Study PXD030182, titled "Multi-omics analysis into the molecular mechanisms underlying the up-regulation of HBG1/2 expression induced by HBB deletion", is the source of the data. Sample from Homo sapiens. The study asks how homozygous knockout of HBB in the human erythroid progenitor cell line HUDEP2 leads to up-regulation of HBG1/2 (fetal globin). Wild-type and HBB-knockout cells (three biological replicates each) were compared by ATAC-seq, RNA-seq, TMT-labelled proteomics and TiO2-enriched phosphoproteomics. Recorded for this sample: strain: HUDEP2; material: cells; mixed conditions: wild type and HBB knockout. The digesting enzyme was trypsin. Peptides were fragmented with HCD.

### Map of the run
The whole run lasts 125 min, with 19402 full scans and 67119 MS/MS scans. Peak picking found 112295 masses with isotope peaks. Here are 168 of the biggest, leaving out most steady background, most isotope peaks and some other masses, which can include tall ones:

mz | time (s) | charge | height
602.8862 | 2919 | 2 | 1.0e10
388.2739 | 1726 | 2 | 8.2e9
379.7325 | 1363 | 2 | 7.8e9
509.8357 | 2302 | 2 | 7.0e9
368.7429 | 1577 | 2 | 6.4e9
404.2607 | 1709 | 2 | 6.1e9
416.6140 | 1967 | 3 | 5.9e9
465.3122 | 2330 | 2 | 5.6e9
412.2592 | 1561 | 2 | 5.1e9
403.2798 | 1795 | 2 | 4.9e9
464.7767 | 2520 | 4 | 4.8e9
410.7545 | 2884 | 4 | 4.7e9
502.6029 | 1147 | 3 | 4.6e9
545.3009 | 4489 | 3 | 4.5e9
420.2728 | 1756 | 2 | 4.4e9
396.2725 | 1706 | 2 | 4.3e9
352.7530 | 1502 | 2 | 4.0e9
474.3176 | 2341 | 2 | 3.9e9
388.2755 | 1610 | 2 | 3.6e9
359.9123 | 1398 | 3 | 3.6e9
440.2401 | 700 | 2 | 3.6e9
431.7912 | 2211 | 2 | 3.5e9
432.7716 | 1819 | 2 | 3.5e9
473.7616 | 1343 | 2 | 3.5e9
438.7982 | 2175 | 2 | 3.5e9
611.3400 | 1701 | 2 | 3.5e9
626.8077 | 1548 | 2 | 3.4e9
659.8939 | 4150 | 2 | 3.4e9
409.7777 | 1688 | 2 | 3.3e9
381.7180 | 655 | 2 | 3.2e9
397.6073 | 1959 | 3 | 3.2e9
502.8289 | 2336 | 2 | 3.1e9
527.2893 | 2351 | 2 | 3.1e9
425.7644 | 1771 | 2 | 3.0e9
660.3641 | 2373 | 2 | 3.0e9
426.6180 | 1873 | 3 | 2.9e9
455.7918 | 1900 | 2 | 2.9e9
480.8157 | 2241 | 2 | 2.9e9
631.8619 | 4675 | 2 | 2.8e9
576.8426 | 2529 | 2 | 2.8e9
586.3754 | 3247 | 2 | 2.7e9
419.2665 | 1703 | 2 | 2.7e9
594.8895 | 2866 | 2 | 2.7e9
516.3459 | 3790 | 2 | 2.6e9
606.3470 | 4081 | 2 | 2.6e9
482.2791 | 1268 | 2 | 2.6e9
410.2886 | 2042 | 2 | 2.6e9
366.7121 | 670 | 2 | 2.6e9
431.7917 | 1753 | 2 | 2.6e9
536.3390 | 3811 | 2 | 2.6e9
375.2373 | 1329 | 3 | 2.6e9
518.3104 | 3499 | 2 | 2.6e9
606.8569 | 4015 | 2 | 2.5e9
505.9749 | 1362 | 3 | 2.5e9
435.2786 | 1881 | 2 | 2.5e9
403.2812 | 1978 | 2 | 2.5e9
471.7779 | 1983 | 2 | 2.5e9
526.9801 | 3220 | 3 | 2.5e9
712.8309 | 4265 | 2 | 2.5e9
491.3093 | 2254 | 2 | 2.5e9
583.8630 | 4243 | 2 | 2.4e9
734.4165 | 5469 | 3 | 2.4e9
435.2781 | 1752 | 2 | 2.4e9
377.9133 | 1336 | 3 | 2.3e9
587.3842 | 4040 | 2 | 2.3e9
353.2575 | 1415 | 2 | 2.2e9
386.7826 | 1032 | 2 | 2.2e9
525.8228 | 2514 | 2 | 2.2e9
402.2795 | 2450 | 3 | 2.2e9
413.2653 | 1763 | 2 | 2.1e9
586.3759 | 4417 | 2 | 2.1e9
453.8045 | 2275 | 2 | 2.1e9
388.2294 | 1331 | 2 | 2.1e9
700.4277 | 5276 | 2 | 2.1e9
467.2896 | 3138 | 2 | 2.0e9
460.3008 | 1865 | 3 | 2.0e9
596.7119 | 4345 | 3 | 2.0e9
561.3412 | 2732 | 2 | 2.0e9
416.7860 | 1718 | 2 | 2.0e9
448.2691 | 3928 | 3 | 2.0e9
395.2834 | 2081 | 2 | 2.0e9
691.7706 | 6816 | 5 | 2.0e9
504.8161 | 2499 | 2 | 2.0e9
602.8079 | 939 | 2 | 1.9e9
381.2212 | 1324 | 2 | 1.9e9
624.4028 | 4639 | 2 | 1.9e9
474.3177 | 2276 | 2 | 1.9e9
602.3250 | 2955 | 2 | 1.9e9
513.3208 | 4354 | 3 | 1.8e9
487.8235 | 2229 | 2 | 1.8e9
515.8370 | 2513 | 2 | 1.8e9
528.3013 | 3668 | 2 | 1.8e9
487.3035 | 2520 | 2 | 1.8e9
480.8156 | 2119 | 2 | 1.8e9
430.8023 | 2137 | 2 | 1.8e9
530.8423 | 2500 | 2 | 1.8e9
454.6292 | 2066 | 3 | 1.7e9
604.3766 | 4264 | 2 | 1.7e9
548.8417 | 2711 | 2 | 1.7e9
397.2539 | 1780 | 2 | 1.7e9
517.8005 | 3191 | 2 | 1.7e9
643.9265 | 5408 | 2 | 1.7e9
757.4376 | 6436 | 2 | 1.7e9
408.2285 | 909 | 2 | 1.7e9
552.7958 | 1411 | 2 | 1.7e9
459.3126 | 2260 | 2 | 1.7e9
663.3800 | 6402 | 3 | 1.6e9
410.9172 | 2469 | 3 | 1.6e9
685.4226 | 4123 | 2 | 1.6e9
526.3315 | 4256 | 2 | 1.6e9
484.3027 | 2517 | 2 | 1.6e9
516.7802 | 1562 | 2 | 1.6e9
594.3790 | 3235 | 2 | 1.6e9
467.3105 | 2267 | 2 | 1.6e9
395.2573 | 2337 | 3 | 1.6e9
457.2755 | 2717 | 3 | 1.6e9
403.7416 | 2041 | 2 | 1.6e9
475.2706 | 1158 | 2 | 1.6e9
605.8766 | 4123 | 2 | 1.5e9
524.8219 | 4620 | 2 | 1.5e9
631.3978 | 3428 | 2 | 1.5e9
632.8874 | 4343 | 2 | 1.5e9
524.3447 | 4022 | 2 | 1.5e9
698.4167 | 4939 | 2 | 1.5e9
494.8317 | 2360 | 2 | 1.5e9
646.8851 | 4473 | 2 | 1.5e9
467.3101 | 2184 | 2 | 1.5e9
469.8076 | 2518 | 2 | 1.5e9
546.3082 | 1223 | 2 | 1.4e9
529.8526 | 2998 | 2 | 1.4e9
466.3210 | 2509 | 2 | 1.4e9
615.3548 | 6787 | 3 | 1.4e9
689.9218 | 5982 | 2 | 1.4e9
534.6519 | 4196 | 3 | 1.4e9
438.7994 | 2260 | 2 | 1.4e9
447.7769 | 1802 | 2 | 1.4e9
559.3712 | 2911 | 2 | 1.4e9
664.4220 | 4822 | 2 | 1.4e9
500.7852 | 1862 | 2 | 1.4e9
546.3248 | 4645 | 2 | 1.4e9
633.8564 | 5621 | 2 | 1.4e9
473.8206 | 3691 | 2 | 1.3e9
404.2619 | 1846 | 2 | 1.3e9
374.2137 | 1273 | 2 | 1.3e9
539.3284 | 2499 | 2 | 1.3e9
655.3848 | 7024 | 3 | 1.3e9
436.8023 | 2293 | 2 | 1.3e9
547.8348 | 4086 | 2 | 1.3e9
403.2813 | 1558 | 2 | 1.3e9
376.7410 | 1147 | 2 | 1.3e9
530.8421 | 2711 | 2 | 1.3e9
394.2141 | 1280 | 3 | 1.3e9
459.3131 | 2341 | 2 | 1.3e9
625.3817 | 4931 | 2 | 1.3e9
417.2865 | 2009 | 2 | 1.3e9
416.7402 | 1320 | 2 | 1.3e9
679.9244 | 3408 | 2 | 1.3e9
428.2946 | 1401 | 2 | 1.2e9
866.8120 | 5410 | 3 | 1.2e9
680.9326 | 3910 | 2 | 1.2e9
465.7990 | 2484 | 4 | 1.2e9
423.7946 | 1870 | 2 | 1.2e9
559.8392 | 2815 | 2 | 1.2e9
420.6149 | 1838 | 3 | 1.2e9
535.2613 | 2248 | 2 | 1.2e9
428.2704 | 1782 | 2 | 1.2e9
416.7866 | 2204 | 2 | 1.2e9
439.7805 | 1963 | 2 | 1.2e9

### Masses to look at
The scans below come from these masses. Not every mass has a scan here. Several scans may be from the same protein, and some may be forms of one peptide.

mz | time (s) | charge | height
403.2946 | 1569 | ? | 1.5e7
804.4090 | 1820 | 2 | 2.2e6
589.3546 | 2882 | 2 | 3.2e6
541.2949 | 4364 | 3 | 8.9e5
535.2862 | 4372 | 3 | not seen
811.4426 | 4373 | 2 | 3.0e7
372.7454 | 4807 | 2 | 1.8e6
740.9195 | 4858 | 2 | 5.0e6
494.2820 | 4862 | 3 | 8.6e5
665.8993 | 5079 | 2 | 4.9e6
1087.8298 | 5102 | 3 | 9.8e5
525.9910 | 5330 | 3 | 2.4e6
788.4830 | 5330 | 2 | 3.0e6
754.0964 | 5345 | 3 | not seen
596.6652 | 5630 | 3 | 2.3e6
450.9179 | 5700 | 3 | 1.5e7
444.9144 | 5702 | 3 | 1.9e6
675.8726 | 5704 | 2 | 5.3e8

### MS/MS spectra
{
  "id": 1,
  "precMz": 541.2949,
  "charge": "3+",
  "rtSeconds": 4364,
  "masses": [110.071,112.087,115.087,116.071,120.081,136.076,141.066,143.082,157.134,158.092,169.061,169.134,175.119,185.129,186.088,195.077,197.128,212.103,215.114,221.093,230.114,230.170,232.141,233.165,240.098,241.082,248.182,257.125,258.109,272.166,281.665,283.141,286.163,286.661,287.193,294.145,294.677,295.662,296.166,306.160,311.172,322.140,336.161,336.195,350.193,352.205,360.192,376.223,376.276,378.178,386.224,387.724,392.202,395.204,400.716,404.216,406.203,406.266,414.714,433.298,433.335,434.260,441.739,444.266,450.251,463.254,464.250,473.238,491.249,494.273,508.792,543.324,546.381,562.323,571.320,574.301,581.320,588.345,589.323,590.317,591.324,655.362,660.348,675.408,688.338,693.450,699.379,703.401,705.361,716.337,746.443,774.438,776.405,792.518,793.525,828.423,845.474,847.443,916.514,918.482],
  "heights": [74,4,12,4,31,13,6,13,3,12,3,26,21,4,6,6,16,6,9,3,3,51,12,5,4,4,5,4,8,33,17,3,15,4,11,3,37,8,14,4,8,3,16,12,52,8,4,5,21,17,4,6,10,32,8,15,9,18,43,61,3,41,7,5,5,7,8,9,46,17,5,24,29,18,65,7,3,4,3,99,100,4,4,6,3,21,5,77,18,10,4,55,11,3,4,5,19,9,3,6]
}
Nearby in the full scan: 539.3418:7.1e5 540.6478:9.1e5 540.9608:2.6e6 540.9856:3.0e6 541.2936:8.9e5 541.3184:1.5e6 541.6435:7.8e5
Annotation: 112.087 is imm R-NH3; 136.076 is imm Y; 158.092 is y1-NH3; 175.119 is y1; 215.114 is y2-NH3; 230.170 is tag ion; 232.141 is y2; 257.125 is internal AAN; 283.141 is internal ANP; 296.166 is y5^2; 311.172 is internal NPV; 360.192 is internal PVY; 376.223 is a1; 378.178 is y3-NH3; 395.204 is y3; 404.216 is b1; 463.254 is a2; 473.238 is b2-H2O; 491.249 is b2; 494.273 is y4; 562.323 is a3; 574.301 is y5-NH3; 590.317 is b3; 591.324 is y5; 675.408 is a4; 688.338 is y6-NH3; 703.401 is b4; 705.361 is y6; 746.443 is a5; 774.438 is b5; 776.405 is y7; 845.474 is b6; 847.443 is y8; 916.514 is b7; 918.482 is y9
Rank 1: [+229.1629]-C[+71.0371]SVLAAANPVYGR isolated at M+1 - high, 90%

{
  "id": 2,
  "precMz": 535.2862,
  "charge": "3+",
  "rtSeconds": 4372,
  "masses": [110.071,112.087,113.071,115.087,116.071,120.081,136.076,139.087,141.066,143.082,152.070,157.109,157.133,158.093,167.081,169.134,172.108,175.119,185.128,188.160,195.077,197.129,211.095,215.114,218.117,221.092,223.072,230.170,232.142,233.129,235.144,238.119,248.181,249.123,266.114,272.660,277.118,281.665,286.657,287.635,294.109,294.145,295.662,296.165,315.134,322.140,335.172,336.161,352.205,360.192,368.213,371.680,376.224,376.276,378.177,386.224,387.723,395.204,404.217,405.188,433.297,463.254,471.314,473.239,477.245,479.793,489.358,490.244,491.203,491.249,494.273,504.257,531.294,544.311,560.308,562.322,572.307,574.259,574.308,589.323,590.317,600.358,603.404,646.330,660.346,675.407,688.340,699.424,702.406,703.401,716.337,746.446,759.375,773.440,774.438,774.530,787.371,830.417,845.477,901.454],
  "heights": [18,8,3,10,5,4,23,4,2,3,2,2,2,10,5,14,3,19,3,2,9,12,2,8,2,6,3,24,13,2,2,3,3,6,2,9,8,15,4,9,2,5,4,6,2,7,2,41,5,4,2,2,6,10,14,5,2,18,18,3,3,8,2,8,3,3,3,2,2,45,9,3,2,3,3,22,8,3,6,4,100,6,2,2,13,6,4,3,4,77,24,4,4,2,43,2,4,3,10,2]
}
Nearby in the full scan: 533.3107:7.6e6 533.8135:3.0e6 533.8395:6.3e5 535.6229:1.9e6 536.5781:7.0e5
Annotation: 112.087 is imm R-NH3; 115.087 is internal AA-CO; 136.076 is imm Y; 143.082 is internal AA; 157.109 is y1-H2O; 157.133 is internal LA-CO; 158.093 is y1-NH3; 167.081 is internal N[-17.0265]P-CO; 169.134 is internal PV-CO; 175.119 is y1; 185.128 is internal LA; 195.077 is internal N[-17.0265]P; 197.129 is internal PV; 215.114 is y2-NH3; 221.092 is internal YG; 230.170 is tag ion; 232.142 is y2; 266.114 is internal AN[-17.0265]P; 294.145 is internal N[-17.0265]PV; 296.165 is y5^2; 336.161 is y6-NH3^2; 360.192 is internal PVY; 371.680 is y7-NH3^2; 376.224 is a1; 378.177 is y3-NH3; 395.204 is y3; 404.217 is b1; 463.254 is a2; 473.239 is b2-H2O; 477.245 is y4-NH3; 491.249 is b2; 494.273 is y4; 562.322 is a3; 572.307 is b3-H2O; 590.317 is b3; 675.407 is a4; 688.340 is y6; 703.401 is b4; 746.446 is a5; 759.375 is y7; 774.438 is b5; 830.417 is y8; 845.477 is b6; 901.454 is y9
Rank 1: [+229.1629]-C[+71.0371]SVLAAAN[-17.0265]PVYGR - low, 40%

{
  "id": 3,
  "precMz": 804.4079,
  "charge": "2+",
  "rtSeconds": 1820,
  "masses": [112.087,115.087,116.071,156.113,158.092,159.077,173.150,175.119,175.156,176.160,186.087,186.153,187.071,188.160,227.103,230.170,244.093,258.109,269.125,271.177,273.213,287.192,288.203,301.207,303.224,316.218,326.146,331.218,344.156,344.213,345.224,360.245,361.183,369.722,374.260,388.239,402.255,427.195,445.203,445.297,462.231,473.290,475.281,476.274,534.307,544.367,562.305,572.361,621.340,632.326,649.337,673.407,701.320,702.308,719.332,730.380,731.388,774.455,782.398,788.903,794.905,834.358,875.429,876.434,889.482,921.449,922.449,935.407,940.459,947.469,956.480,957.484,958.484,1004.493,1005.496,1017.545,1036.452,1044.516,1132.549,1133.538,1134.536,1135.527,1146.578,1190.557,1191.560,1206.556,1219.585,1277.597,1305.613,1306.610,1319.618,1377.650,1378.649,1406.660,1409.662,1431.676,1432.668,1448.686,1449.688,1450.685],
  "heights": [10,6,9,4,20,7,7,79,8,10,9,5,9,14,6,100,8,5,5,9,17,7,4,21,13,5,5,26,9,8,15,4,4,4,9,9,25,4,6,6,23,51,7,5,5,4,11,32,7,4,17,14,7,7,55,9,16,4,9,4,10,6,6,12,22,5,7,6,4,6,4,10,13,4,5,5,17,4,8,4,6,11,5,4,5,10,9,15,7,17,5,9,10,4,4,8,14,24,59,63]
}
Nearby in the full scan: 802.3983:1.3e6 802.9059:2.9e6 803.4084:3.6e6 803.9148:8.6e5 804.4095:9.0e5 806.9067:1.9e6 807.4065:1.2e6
Annotation: 112.087 is imm R-NH3; 158.092 is y1-NH3; 175.119 is y1; 230.170 is tag ion; 303.224 is a1; 331.218 is b1; 344.156 is y3-NH3; 361.183 is y3; 374.260 is a2; 402.255 is b2; 445.203 is y4-NH3; 445.297 is a3; 462.231 is y4; 473.290 is b3; 544.367 is a4; 572.361 is b4; 673.407 is b5; 701.320 is y6-H2O; 702.308 is y6-NH3; 719.332 is y6; 774.455 is b6; 834.358 is y7; 889.482 is b7; 935.407 is y8; 1017.545 is b8; 1036.452 is y9; 1135.527 is y10; 1146.578 is b9; 1206.556 is y11; 1277.597 is y12
Rank 1: [TMT6plex]-TAAVTTDQETGER - very high, 99%

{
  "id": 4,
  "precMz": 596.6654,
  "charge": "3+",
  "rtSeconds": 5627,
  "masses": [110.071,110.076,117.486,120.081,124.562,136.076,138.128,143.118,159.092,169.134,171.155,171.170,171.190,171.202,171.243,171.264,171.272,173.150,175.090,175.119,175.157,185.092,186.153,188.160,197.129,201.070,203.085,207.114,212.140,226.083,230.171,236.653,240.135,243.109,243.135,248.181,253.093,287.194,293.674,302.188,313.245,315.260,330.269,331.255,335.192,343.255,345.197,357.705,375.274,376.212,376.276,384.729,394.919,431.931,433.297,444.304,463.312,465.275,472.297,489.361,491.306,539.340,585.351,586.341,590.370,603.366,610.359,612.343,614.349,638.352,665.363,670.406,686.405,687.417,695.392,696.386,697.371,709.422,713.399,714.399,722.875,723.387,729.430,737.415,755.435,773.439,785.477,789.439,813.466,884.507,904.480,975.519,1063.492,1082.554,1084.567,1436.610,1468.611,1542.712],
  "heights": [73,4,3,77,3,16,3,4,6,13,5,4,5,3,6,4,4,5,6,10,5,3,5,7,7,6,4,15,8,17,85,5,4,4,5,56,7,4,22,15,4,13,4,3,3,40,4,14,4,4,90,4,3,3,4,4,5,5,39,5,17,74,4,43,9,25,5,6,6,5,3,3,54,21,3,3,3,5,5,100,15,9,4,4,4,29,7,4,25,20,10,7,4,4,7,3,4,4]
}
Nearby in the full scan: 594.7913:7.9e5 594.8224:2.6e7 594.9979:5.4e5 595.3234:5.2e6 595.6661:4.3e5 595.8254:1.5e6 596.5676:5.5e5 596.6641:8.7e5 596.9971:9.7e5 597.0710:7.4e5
Annotation: 120.081 is imm F; 136.076 is imm Y; 175.090 is internal AM-CO; 203.085 is internal AM; 230.171 is tag ion; 243.109 is internal NQ; 315.260 is a1; 335.192 is y3-NH3^2; 343.255 is b1; 376.276 is y1; 444.304 is a2; 472.297 is b2; 539.340 is y2; 586.341 is b3; 686.405 is y3; 696.386 is b4-H2O; 697.371 is b4-NH3; 714.399 is b4; 755.435 is y4-H2O; 773.439 is y4; 785.477 is a5; 813.466 is b5; 884.507 is b6; 904.480 is y5; 975.519 is y6; 1084.567 is b8-H2O
Rank 1: [TMT6plex]-IENQVAMSFYK[TMT6plex] - very high, 99%

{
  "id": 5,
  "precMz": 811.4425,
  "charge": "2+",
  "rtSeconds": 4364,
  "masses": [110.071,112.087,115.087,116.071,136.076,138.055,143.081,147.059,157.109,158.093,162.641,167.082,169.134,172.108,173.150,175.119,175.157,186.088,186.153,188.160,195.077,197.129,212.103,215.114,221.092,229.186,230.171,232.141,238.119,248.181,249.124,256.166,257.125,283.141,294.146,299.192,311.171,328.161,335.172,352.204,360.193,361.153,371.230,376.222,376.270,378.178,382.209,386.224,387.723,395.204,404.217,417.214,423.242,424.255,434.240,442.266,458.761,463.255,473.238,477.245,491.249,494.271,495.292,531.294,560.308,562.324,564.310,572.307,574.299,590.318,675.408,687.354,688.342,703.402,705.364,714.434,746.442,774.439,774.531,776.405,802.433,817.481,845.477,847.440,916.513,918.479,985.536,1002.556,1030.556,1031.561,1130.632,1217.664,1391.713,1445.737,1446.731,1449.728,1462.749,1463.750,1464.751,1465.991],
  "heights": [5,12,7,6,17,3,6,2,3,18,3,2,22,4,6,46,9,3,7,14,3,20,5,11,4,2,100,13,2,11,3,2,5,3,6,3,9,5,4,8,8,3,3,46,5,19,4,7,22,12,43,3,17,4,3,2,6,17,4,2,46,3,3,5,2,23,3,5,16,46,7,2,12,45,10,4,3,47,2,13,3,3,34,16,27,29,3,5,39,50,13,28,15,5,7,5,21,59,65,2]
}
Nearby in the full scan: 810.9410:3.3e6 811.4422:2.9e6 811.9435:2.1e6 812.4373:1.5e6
Annotation: 112.087 is imm R-NH3; 115.087 is internal AA-CO; 136.076 is imm Y; 143.081 is internal AA; 157.109 is y1-H2O; 158.093 is y1-NH3; 169.134 is internal PV-CO; 175.119 is y1; 186.088 is internal AN; 197.129 is internal PV; 212.103 is internal NP; 215.114 is y2-NH3; 221.092 is internal YG; 230.171 is tag ion; 232.141 is y2; 256.166 is internal LAA; 257.125 is internal AAN; 283.141 is internal ANP; 311.171 is internal NPV; 328.161 is internal AAAN; 360.193 is internal PVY; 371.230 is internal SVLA; 376.222 is a1; 378.178 is y3-NH3; 382.209 is internal ANPV; 395.204 is y3; 404.217 is b1; 417.214 is internal PVYG; 463.255 is a2; 473.238 is b2-H2O; 477.245 is y4-NH3; 491.249 is b2; 494.271 is y4; 562.324 is a3; 572.307 is b3-H2O; 574.299 is y5-NH3; 590.318 is b3; 675.408 is a4; 688.342 is y6-NH3; 703.402 is b4; 705.364 is y6; 746.442 is a5; 774.439 is b5; 776.405 is y7; 802.433 is prec-NH3^2; 817.481 is a6; 845.477 is b6; 847.440 is y8; 916.513 is b7; 918.479 is y9; 1002.556 is a8; 1030.556 is b8; 1031.561 is y10; 1130.632 is y11; 1217.664 is y12
Rank 1: [+229.1629]-C[+71.0371]SVLAAANPVYGR isolated at M+1 - high, 90%

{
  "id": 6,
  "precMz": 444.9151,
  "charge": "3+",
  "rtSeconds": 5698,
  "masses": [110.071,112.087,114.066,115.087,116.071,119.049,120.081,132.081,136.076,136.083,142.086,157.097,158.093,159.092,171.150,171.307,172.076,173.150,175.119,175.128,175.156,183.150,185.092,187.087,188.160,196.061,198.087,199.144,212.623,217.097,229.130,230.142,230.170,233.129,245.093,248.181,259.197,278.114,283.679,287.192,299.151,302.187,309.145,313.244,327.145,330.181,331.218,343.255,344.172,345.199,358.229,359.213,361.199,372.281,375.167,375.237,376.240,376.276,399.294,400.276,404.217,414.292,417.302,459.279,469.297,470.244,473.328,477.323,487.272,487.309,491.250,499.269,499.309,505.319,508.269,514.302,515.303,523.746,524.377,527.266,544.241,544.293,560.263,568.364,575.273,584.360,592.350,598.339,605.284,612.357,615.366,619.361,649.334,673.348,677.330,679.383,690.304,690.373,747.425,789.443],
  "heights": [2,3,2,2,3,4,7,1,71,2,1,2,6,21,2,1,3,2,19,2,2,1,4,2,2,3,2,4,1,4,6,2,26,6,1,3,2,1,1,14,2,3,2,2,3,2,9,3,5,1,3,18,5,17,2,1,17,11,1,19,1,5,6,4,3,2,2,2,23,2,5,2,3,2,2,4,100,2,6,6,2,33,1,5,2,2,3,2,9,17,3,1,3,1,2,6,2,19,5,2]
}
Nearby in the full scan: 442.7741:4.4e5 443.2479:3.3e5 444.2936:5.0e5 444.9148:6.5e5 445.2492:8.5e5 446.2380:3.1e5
Annotation: 112.087 is imm R-NH3; 120.081 is imm F; 158.093 is y1-NH3; 159.092 is imm W; 175.119 is y1; 230.170 is tag ion; 330.181 is internal LS[Dehydrated]F; 331.218 is a1; 344.172 is y2-NH3; 359.213 is b1; 361.199 is y2; 459.279 is a2; 470.244 is b2-NH3; 487.272 is b2; 508.269 is y3; 527.266 is b3-NH3; 544.293 is b3; 560.263 is y4-NH3; 673.348 is y5-NH3; 690.373 is y5; 789.443 is y6
Rank 1: [TMT6plex]-EQGVLS[Dehydrated]FWR - high, 90%

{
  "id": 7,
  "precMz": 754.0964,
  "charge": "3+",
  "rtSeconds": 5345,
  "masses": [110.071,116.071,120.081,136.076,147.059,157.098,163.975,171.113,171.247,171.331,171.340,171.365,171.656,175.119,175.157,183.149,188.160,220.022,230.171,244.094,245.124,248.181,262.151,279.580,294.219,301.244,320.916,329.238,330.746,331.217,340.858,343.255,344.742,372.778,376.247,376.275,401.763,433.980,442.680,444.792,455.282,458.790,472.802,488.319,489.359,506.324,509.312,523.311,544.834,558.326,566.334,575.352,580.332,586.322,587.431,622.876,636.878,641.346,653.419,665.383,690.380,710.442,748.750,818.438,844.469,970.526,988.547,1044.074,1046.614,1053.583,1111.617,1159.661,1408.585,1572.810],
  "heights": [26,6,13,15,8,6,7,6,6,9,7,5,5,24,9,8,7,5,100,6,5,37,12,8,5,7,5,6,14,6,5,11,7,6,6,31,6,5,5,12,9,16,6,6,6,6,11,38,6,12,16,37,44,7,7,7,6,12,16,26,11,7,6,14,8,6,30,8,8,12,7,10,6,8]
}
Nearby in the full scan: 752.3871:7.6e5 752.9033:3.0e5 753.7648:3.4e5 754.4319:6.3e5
Annotation: 175.119 is y1; 230.171 is tag ion; 245.124 is y2-NH3; 262.151 is y2; 294.219 is b1^2; 344.742 is b2^2; 458.790 is b4^2; 488.319 is y4; 523.311 is b5^2; 558.326 is y5-NH3; 575.352 is y5; 580.332 is b6^2; 587.431 is b1; 636.878 is b7^2; 665.383 is b8^2; 690.380 is y6; 818.438 is y7; 970.526 is y9-H2O; 988.547 is y9; 1159.661 is b6; 1572.810 is y14
Rank 1: [TMT6plex]-K[TMT6plex]TPMENIGLQDSLLSR - very high, 99%

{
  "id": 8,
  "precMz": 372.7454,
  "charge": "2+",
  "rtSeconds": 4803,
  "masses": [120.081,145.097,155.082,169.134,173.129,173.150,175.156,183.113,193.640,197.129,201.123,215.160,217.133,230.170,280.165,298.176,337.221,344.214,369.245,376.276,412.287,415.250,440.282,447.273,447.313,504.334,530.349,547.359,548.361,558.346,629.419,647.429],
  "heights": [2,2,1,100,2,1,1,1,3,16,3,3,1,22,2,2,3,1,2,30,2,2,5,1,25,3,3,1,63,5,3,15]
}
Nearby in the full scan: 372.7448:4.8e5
Annotation: nothing assigned
Rank 1: not identified

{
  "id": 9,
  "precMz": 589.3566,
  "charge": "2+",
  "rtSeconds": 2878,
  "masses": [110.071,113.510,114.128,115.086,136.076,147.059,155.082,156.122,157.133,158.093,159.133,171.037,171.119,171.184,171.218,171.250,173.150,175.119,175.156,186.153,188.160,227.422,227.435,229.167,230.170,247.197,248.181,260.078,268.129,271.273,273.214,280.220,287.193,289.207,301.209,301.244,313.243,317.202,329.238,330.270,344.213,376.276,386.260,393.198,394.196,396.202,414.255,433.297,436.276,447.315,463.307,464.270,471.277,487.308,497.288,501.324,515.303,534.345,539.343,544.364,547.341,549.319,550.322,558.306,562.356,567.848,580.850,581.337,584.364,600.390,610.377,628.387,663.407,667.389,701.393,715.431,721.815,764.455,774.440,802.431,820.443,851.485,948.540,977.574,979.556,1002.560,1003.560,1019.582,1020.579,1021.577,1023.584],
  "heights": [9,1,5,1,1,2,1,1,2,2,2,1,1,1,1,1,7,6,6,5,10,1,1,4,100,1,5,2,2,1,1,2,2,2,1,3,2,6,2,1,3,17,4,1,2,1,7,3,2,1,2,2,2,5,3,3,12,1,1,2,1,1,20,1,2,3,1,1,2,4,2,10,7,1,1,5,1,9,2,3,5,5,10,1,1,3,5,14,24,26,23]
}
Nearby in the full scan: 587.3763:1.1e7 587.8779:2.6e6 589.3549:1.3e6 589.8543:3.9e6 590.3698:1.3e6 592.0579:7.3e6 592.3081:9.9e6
Annotation: nothing assigned
Rank 1: not identified

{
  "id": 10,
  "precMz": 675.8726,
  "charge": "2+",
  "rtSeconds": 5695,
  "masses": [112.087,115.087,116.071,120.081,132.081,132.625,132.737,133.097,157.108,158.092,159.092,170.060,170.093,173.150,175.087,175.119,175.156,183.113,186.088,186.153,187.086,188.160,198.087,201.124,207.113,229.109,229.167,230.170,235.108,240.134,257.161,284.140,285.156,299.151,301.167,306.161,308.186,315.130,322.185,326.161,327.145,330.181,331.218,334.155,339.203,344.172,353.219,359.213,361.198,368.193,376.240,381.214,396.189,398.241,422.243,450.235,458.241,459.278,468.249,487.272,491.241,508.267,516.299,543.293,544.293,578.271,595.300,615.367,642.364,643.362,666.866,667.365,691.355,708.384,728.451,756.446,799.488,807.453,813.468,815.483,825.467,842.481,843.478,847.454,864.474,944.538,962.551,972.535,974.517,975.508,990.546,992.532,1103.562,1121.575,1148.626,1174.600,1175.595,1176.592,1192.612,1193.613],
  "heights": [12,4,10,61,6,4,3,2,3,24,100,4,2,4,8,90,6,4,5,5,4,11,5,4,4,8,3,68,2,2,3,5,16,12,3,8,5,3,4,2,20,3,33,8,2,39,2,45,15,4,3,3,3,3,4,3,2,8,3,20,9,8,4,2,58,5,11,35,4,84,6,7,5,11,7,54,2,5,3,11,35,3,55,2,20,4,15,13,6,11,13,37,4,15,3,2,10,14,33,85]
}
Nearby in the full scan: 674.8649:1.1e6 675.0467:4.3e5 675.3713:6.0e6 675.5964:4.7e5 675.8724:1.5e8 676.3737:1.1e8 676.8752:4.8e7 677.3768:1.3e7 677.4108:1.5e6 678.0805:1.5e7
Relative to scan 6, the neutral mass is about 18.01 Da heavier. Recurring here: scan 6's b1, b2, b3, y1, y2 and y3. Moved by the same mass: that scan's y5 to 708.384, y6 to 807.453.
Annotation: 112.087 is imm R-NH3; 120.081 is imm F; 157.108 is y1-H2O; 158.092 is y1-NH3; 159.092 is imm W; 175.119 is y1; 183.113 is internal LS-H2O; 186.088 is internal QG; 201.124 is internal LS; 207.113 is internal SF-CO; 230.170 is tag ion; 235.108 is internal SF; 285.156 is internal QGV; 306.161 is internal FW-CO; 331.218 is a1; 334.155 is internal FW; 344.172 is y2-NH3; 359.213 is b1; 361.198 is y2; 398.241 is internal QGVL; 459.278 is a2; 487.272 is b2; 491.241 is y3-NH3; 508.267 is y3; 516.299 is a3; 544.293 is b3; 578.271 is y4-NH3; 595.300 is y4; 615.367 is a4; 643.362 is b4; 666.866 is prec-H2O^2; 667.365 is prec-NH3^2; 691.355 is y5-NH3; 708.384 is y5; 728.451 is a5; 756.446 is b5; 807.453 is y6; 815.483 is a6; 825.467 is b6-H2O; 843.478 is b6; 847.454 is y7-NH3; 864.474 is y7; 962.551 is a7; 972.535 is b7-H2O; 974.517 is y8-H2O; 975.508 is y8-NH3; 990.546 is b7; 992.532 is y8
Rank 1: [TMT6plex]-EQGVLSFWR - very high, 99%

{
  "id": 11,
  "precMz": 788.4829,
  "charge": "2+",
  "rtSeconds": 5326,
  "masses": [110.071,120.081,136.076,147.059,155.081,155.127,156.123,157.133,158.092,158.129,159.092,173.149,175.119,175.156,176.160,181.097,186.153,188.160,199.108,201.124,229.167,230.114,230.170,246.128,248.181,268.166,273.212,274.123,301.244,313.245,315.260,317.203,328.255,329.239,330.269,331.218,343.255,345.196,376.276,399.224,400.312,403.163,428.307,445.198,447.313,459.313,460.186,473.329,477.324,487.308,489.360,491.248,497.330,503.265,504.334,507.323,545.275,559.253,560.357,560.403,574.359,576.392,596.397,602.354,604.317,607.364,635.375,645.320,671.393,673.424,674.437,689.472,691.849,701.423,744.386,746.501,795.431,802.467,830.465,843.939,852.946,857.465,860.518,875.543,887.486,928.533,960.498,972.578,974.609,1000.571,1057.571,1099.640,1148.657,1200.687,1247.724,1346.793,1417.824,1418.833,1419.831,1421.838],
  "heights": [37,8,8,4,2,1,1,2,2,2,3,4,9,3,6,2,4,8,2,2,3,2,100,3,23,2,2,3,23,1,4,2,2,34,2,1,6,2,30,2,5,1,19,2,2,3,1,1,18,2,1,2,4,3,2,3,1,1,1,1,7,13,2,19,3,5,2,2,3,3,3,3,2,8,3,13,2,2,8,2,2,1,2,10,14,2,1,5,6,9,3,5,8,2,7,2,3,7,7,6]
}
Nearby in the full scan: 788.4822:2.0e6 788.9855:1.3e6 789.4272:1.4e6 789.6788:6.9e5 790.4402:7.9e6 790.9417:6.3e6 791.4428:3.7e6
Annotation: 201.124 is internal VT; 230.170 is tag ion; 246.128 is internal VC[+71.0371]-CO; 274.123 is internal VC[+71.0371]; 301.244 is a1; 329.239 is b1; 376.276 is y1; 399.224 is internal VEGI; 400.312 is a2; 403.163 is internal C[+71.0371]VE; 428.307 is b2; 459.313 is y2-H2O; 460.186 is internal C[+71.0371]VEG; 477.324 is y2; 574.359 is a3; 576.392 is y3; 602.354 is b3; 673.424 is a4; 689.472 is y4; 701.423 is b4; 746.501 is y5; 802.467 is a5; 830.465 is b5; 875.543 is y6; 887.486 is b6; 972.578 is a7; 974.609 is y7; 1000.571 is b7; 1099.640 is b8; 1148.657 is y8; 1200.687 is b9; 1247.724 is y9
Rank 1: [+229.1629]-VVC[+71.0371]VEGIVTK[+229.1629] - high, 90%

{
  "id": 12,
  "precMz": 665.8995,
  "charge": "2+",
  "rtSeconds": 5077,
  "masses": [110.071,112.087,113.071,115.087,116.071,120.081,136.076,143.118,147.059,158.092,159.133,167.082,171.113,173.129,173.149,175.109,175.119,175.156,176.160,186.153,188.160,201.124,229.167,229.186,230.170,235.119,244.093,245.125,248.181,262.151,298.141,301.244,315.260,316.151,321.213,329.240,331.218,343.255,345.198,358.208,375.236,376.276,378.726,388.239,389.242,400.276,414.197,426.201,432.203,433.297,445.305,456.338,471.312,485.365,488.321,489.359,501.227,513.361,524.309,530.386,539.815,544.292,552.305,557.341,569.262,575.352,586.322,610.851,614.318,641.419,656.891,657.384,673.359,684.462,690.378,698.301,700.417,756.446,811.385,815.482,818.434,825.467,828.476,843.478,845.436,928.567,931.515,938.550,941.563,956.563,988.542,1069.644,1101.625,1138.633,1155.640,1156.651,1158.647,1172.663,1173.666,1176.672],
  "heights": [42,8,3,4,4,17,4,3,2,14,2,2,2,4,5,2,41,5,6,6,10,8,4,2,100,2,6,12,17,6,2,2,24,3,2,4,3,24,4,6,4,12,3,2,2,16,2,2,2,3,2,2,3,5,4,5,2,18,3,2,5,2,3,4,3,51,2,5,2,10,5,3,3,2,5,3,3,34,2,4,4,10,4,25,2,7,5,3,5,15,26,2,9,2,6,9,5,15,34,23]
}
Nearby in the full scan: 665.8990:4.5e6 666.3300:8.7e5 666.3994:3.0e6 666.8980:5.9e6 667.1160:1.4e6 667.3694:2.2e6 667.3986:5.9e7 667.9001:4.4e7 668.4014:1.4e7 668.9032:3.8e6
Against scan 7, the neutral mass is about 929.48 Da lighter. The peaks in common include that scan's y1, y2, y4, y5, y6, y7 and y9.
Annotation: 112.087 is imm R-NH3; 143.118 is internal GL-CO; 158.092 is y1-NH3; 171.113 is internal GL; 173.129 is internal SL-CO; 175.119 is y1; 201.124 is internal SL; 230.170 is tag ion; 244.093 is internal QD; 245.125 is y2-NH3; 262.151 is y2; 298.141 is internal DSL-H2O; 315.260 is a1; 316.151 is internal DSL; 343.255 is b1; 358.208 is y3-NH3; 375.236 is y3; 400.276 is b2; 414.197 is internal GLQD; 485.365 is a3; 488.321 is y4; 513.361 is b3; 557.341 is y5-H2O; 575.352 is y5; 641.419 is b4; 656.891 is prec-H2O^2; 657.384 is prec-NH3^2; 673.359 is y6-NH3; 690.378 is y6; 756.446 is b5; 815.482 is a6; 818.434 is y7; 825.467 is b6-H2O; 843.478 is b6; 928.567 is a7; 931.515 is y8; 938.550 is b7-H2O; 956.563 is b7; 988.542 is y9; 1069.644 is b8
Rank 1: [TMT6plex]-IGLQDSLLSR - very high, 99%

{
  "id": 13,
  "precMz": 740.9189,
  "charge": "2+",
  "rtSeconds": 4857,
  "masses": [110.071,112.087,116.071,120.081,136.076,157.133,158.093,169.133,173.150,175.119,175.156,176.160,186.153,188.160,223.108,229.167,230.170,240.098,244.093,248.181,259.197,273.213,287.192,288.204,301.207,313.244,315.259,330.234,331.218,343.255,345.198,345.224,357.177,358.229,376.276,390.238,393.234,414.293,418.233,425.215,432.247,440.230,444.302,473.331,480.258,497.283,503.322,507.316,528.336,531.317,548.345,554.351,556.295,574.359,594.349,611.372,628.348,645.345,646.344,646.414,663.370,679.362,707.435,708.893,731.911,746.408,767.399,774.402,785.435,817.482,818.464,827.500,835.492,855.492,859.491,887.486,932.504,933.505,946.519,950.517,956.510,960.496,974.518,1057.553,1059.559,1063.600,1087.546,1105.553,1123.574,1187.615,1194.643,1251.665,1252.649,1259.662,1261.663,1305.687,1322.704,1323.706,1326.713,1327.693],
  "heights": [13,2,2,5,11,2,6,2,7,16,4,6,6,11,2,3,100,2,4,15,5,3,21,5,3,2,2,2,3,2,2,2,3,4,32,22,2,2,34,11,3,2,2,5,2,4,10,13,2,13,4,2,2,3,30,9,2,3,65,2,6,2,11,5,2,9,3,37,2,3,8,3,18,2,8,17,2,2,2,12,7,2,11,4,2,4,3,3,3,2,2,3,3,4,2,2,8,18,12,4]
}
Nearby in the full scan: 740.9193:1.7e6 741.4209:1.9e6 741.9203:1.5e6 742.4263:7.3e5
Annotation: 230.170 is tag ion; 244.093 is internal DQ; 259.197 is a1; 287.192 is b1; 357.177 is internal IDQ; 376.276 is y1; 390.238 is a2; 418.233 is b2; 503.322 is a3; 507.316 is y2; 531.317 is b3; 594.349 is y3; 646.344 is b4; 707.435 is y4; 731.911 is prec-H2O^2; 746.408 is a5; 774.402 is b5; 817.482 is y5-H2O; 818.464 is y5-NH3; 835.492 is y5; 859.491 is a6; 887.486 is b6; 932.504 is y6-H2O; 933.505 is y6-H2O M+1; 946.519 is a7; 950.517 is y6; 956.510 is b7-H2O; 974.518 is b7; 1063.600 is y7; 1087.546 is b8-H2O; 1105.553 is b8; 1194.643 is y8
Rank 1: [TMT6plex]-GMIDQISMK[TMT6plex] - very high, 99%

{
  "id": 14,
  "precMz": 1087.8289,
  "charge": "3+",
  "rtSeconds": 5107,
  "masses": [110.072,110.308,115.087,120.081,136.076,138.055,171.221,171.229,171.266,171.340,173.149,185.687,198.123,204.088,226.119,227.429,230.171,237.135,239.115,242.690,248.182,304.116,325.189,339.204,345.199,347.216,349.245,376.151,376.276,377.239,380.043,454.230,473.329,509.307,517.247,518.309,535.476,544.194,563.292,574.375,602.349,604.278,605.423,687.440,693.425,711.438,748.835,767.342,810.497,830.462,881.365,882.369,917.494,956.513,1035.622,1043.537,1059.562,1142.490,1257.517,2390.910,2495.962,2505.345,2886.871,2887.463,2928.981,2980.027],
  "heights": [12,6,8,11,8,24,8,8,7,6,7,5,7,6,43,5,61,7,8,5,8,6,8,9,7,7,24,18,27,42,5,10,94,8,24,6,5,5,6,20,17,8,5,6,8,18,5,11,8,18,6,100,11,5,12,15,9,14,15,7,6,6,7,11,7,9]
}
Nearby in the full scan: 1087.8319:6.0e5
Annotation: 110.072 is imm H; 120.081 is imm F; 136.076 is imm Y; 198.123 is internal PQ-CO; 226.119 is internal PQ; 230.171 is tag ion; 237.135 is internal VH; 239.115 is internal HT; 304.116 is internal SDT; 325.189 is internal PQV; 345.199 is b1; 347.216 is y4-H2O^2; 376.151 is internal YDP; 376.276 is y1; 473.329 is y2; 509.307 is y7-H2O^2; 517.247 is b3; 518.309 is y7^2; 563.292 is internal PQVHT; 574.375 is y3; 604.278 is b4; 693.425 is y4-H2O; 711.438 is y4; 767.342 is b5; 810.497 is y5; 882.369 is b6; 1035.622 is y7; 1142.490 is b8; 1257.517 is b9
Rank 1: [TMT6plex]-DGDSYDPYDFSDTEEEMPQVHTPK[TMT6plex] isolated at M+1 - very high, 99%

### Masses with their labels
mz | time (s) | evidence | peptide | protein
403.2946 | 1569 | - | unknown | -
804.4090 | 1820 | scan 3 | [TMT6plex]-TAAVTTDQETGER | MCM3
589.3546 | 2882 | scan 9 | unknown | -
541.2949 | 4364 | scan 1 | [+229.1629]-C[+71.0371]SVLAAANPVYGR isolated at M+1 | MCM3
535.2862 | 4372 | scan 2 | [+229.1629]-C[+71.0371]SVLAAAN[-17.0265]PVYGR (only a guess) | MCM3, if the peptide is right
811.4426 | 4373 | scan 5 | [+229.1629]-C[+71.0371]SVLAAANPVYGR isolated at M+1 | MCM3
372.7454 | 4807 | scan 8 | unknown | -
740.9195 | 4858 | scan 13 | [TMT6plex]-GMIDQISMK[TMT6plex] | MIS18BP1
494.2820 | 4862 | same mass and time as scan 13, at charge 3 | [TMT6plex]-GMIDQISMK[TMT6plex] | MIS18BP1
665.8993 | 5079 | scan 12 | [TMT6plex]-IGLQDSLLSR | MCM3
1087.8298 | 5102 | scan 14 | [TMT6plex]-DGDSYDPYDFSDTEEEMPQVHTPK[TMT6plex] isolated at M+1 | MCM3
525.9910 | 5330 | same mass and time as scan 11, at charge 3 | [+229.1629]-VVC[+71.0371]VEGIVTK[+229.1629] | MCM3
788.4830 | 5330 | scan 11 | [+229.1629]-VVC[+71.0371]VEGIVTK[+229.1629] | MCM3
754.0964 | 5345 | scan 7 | [TMT6plex]-K[TMT6plex]TPMENIGLQDSLLSR | MCM3
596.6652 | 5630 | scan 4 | [TMT6plex]-IENQVAMSFYK[TMT6plex] | MIS18BP1
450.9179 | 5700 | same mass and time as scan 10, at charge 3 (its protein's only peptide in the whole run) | [TMT6plex]-EQGVLSFWR | SLC25A6 (or a close relative) (rests on one peptide)
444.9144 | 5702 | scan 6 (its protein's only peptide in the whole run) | [TMT6plex]-EQGVLS[Dehydrated]FWR | SLC25A6 (or a close relative) (rests on one peptide)
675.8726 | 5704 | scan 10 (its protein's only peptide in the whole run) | [TMT6plex]-EQGVLSFWR | SLC25A6 (or a close relative) (rests on one peptide)

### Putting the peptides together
- Scans 1, 3, 5, 7, 11, 12 and 14: 6 peptides of DNA replication licensing factor MCM3 (MCM3, P25205). These scans cover residues 124-133, 379-391, 446-458, 463-478 and 701-724 of its 808 residues. Scan 2 may belong here too.
- Scans 4 and 13: 2 peptides of Mis18-binding protein 1 (MIS18BP1, Q6P0N0). These scans cover residues 439-447 and 754-764 of its 1132 residues.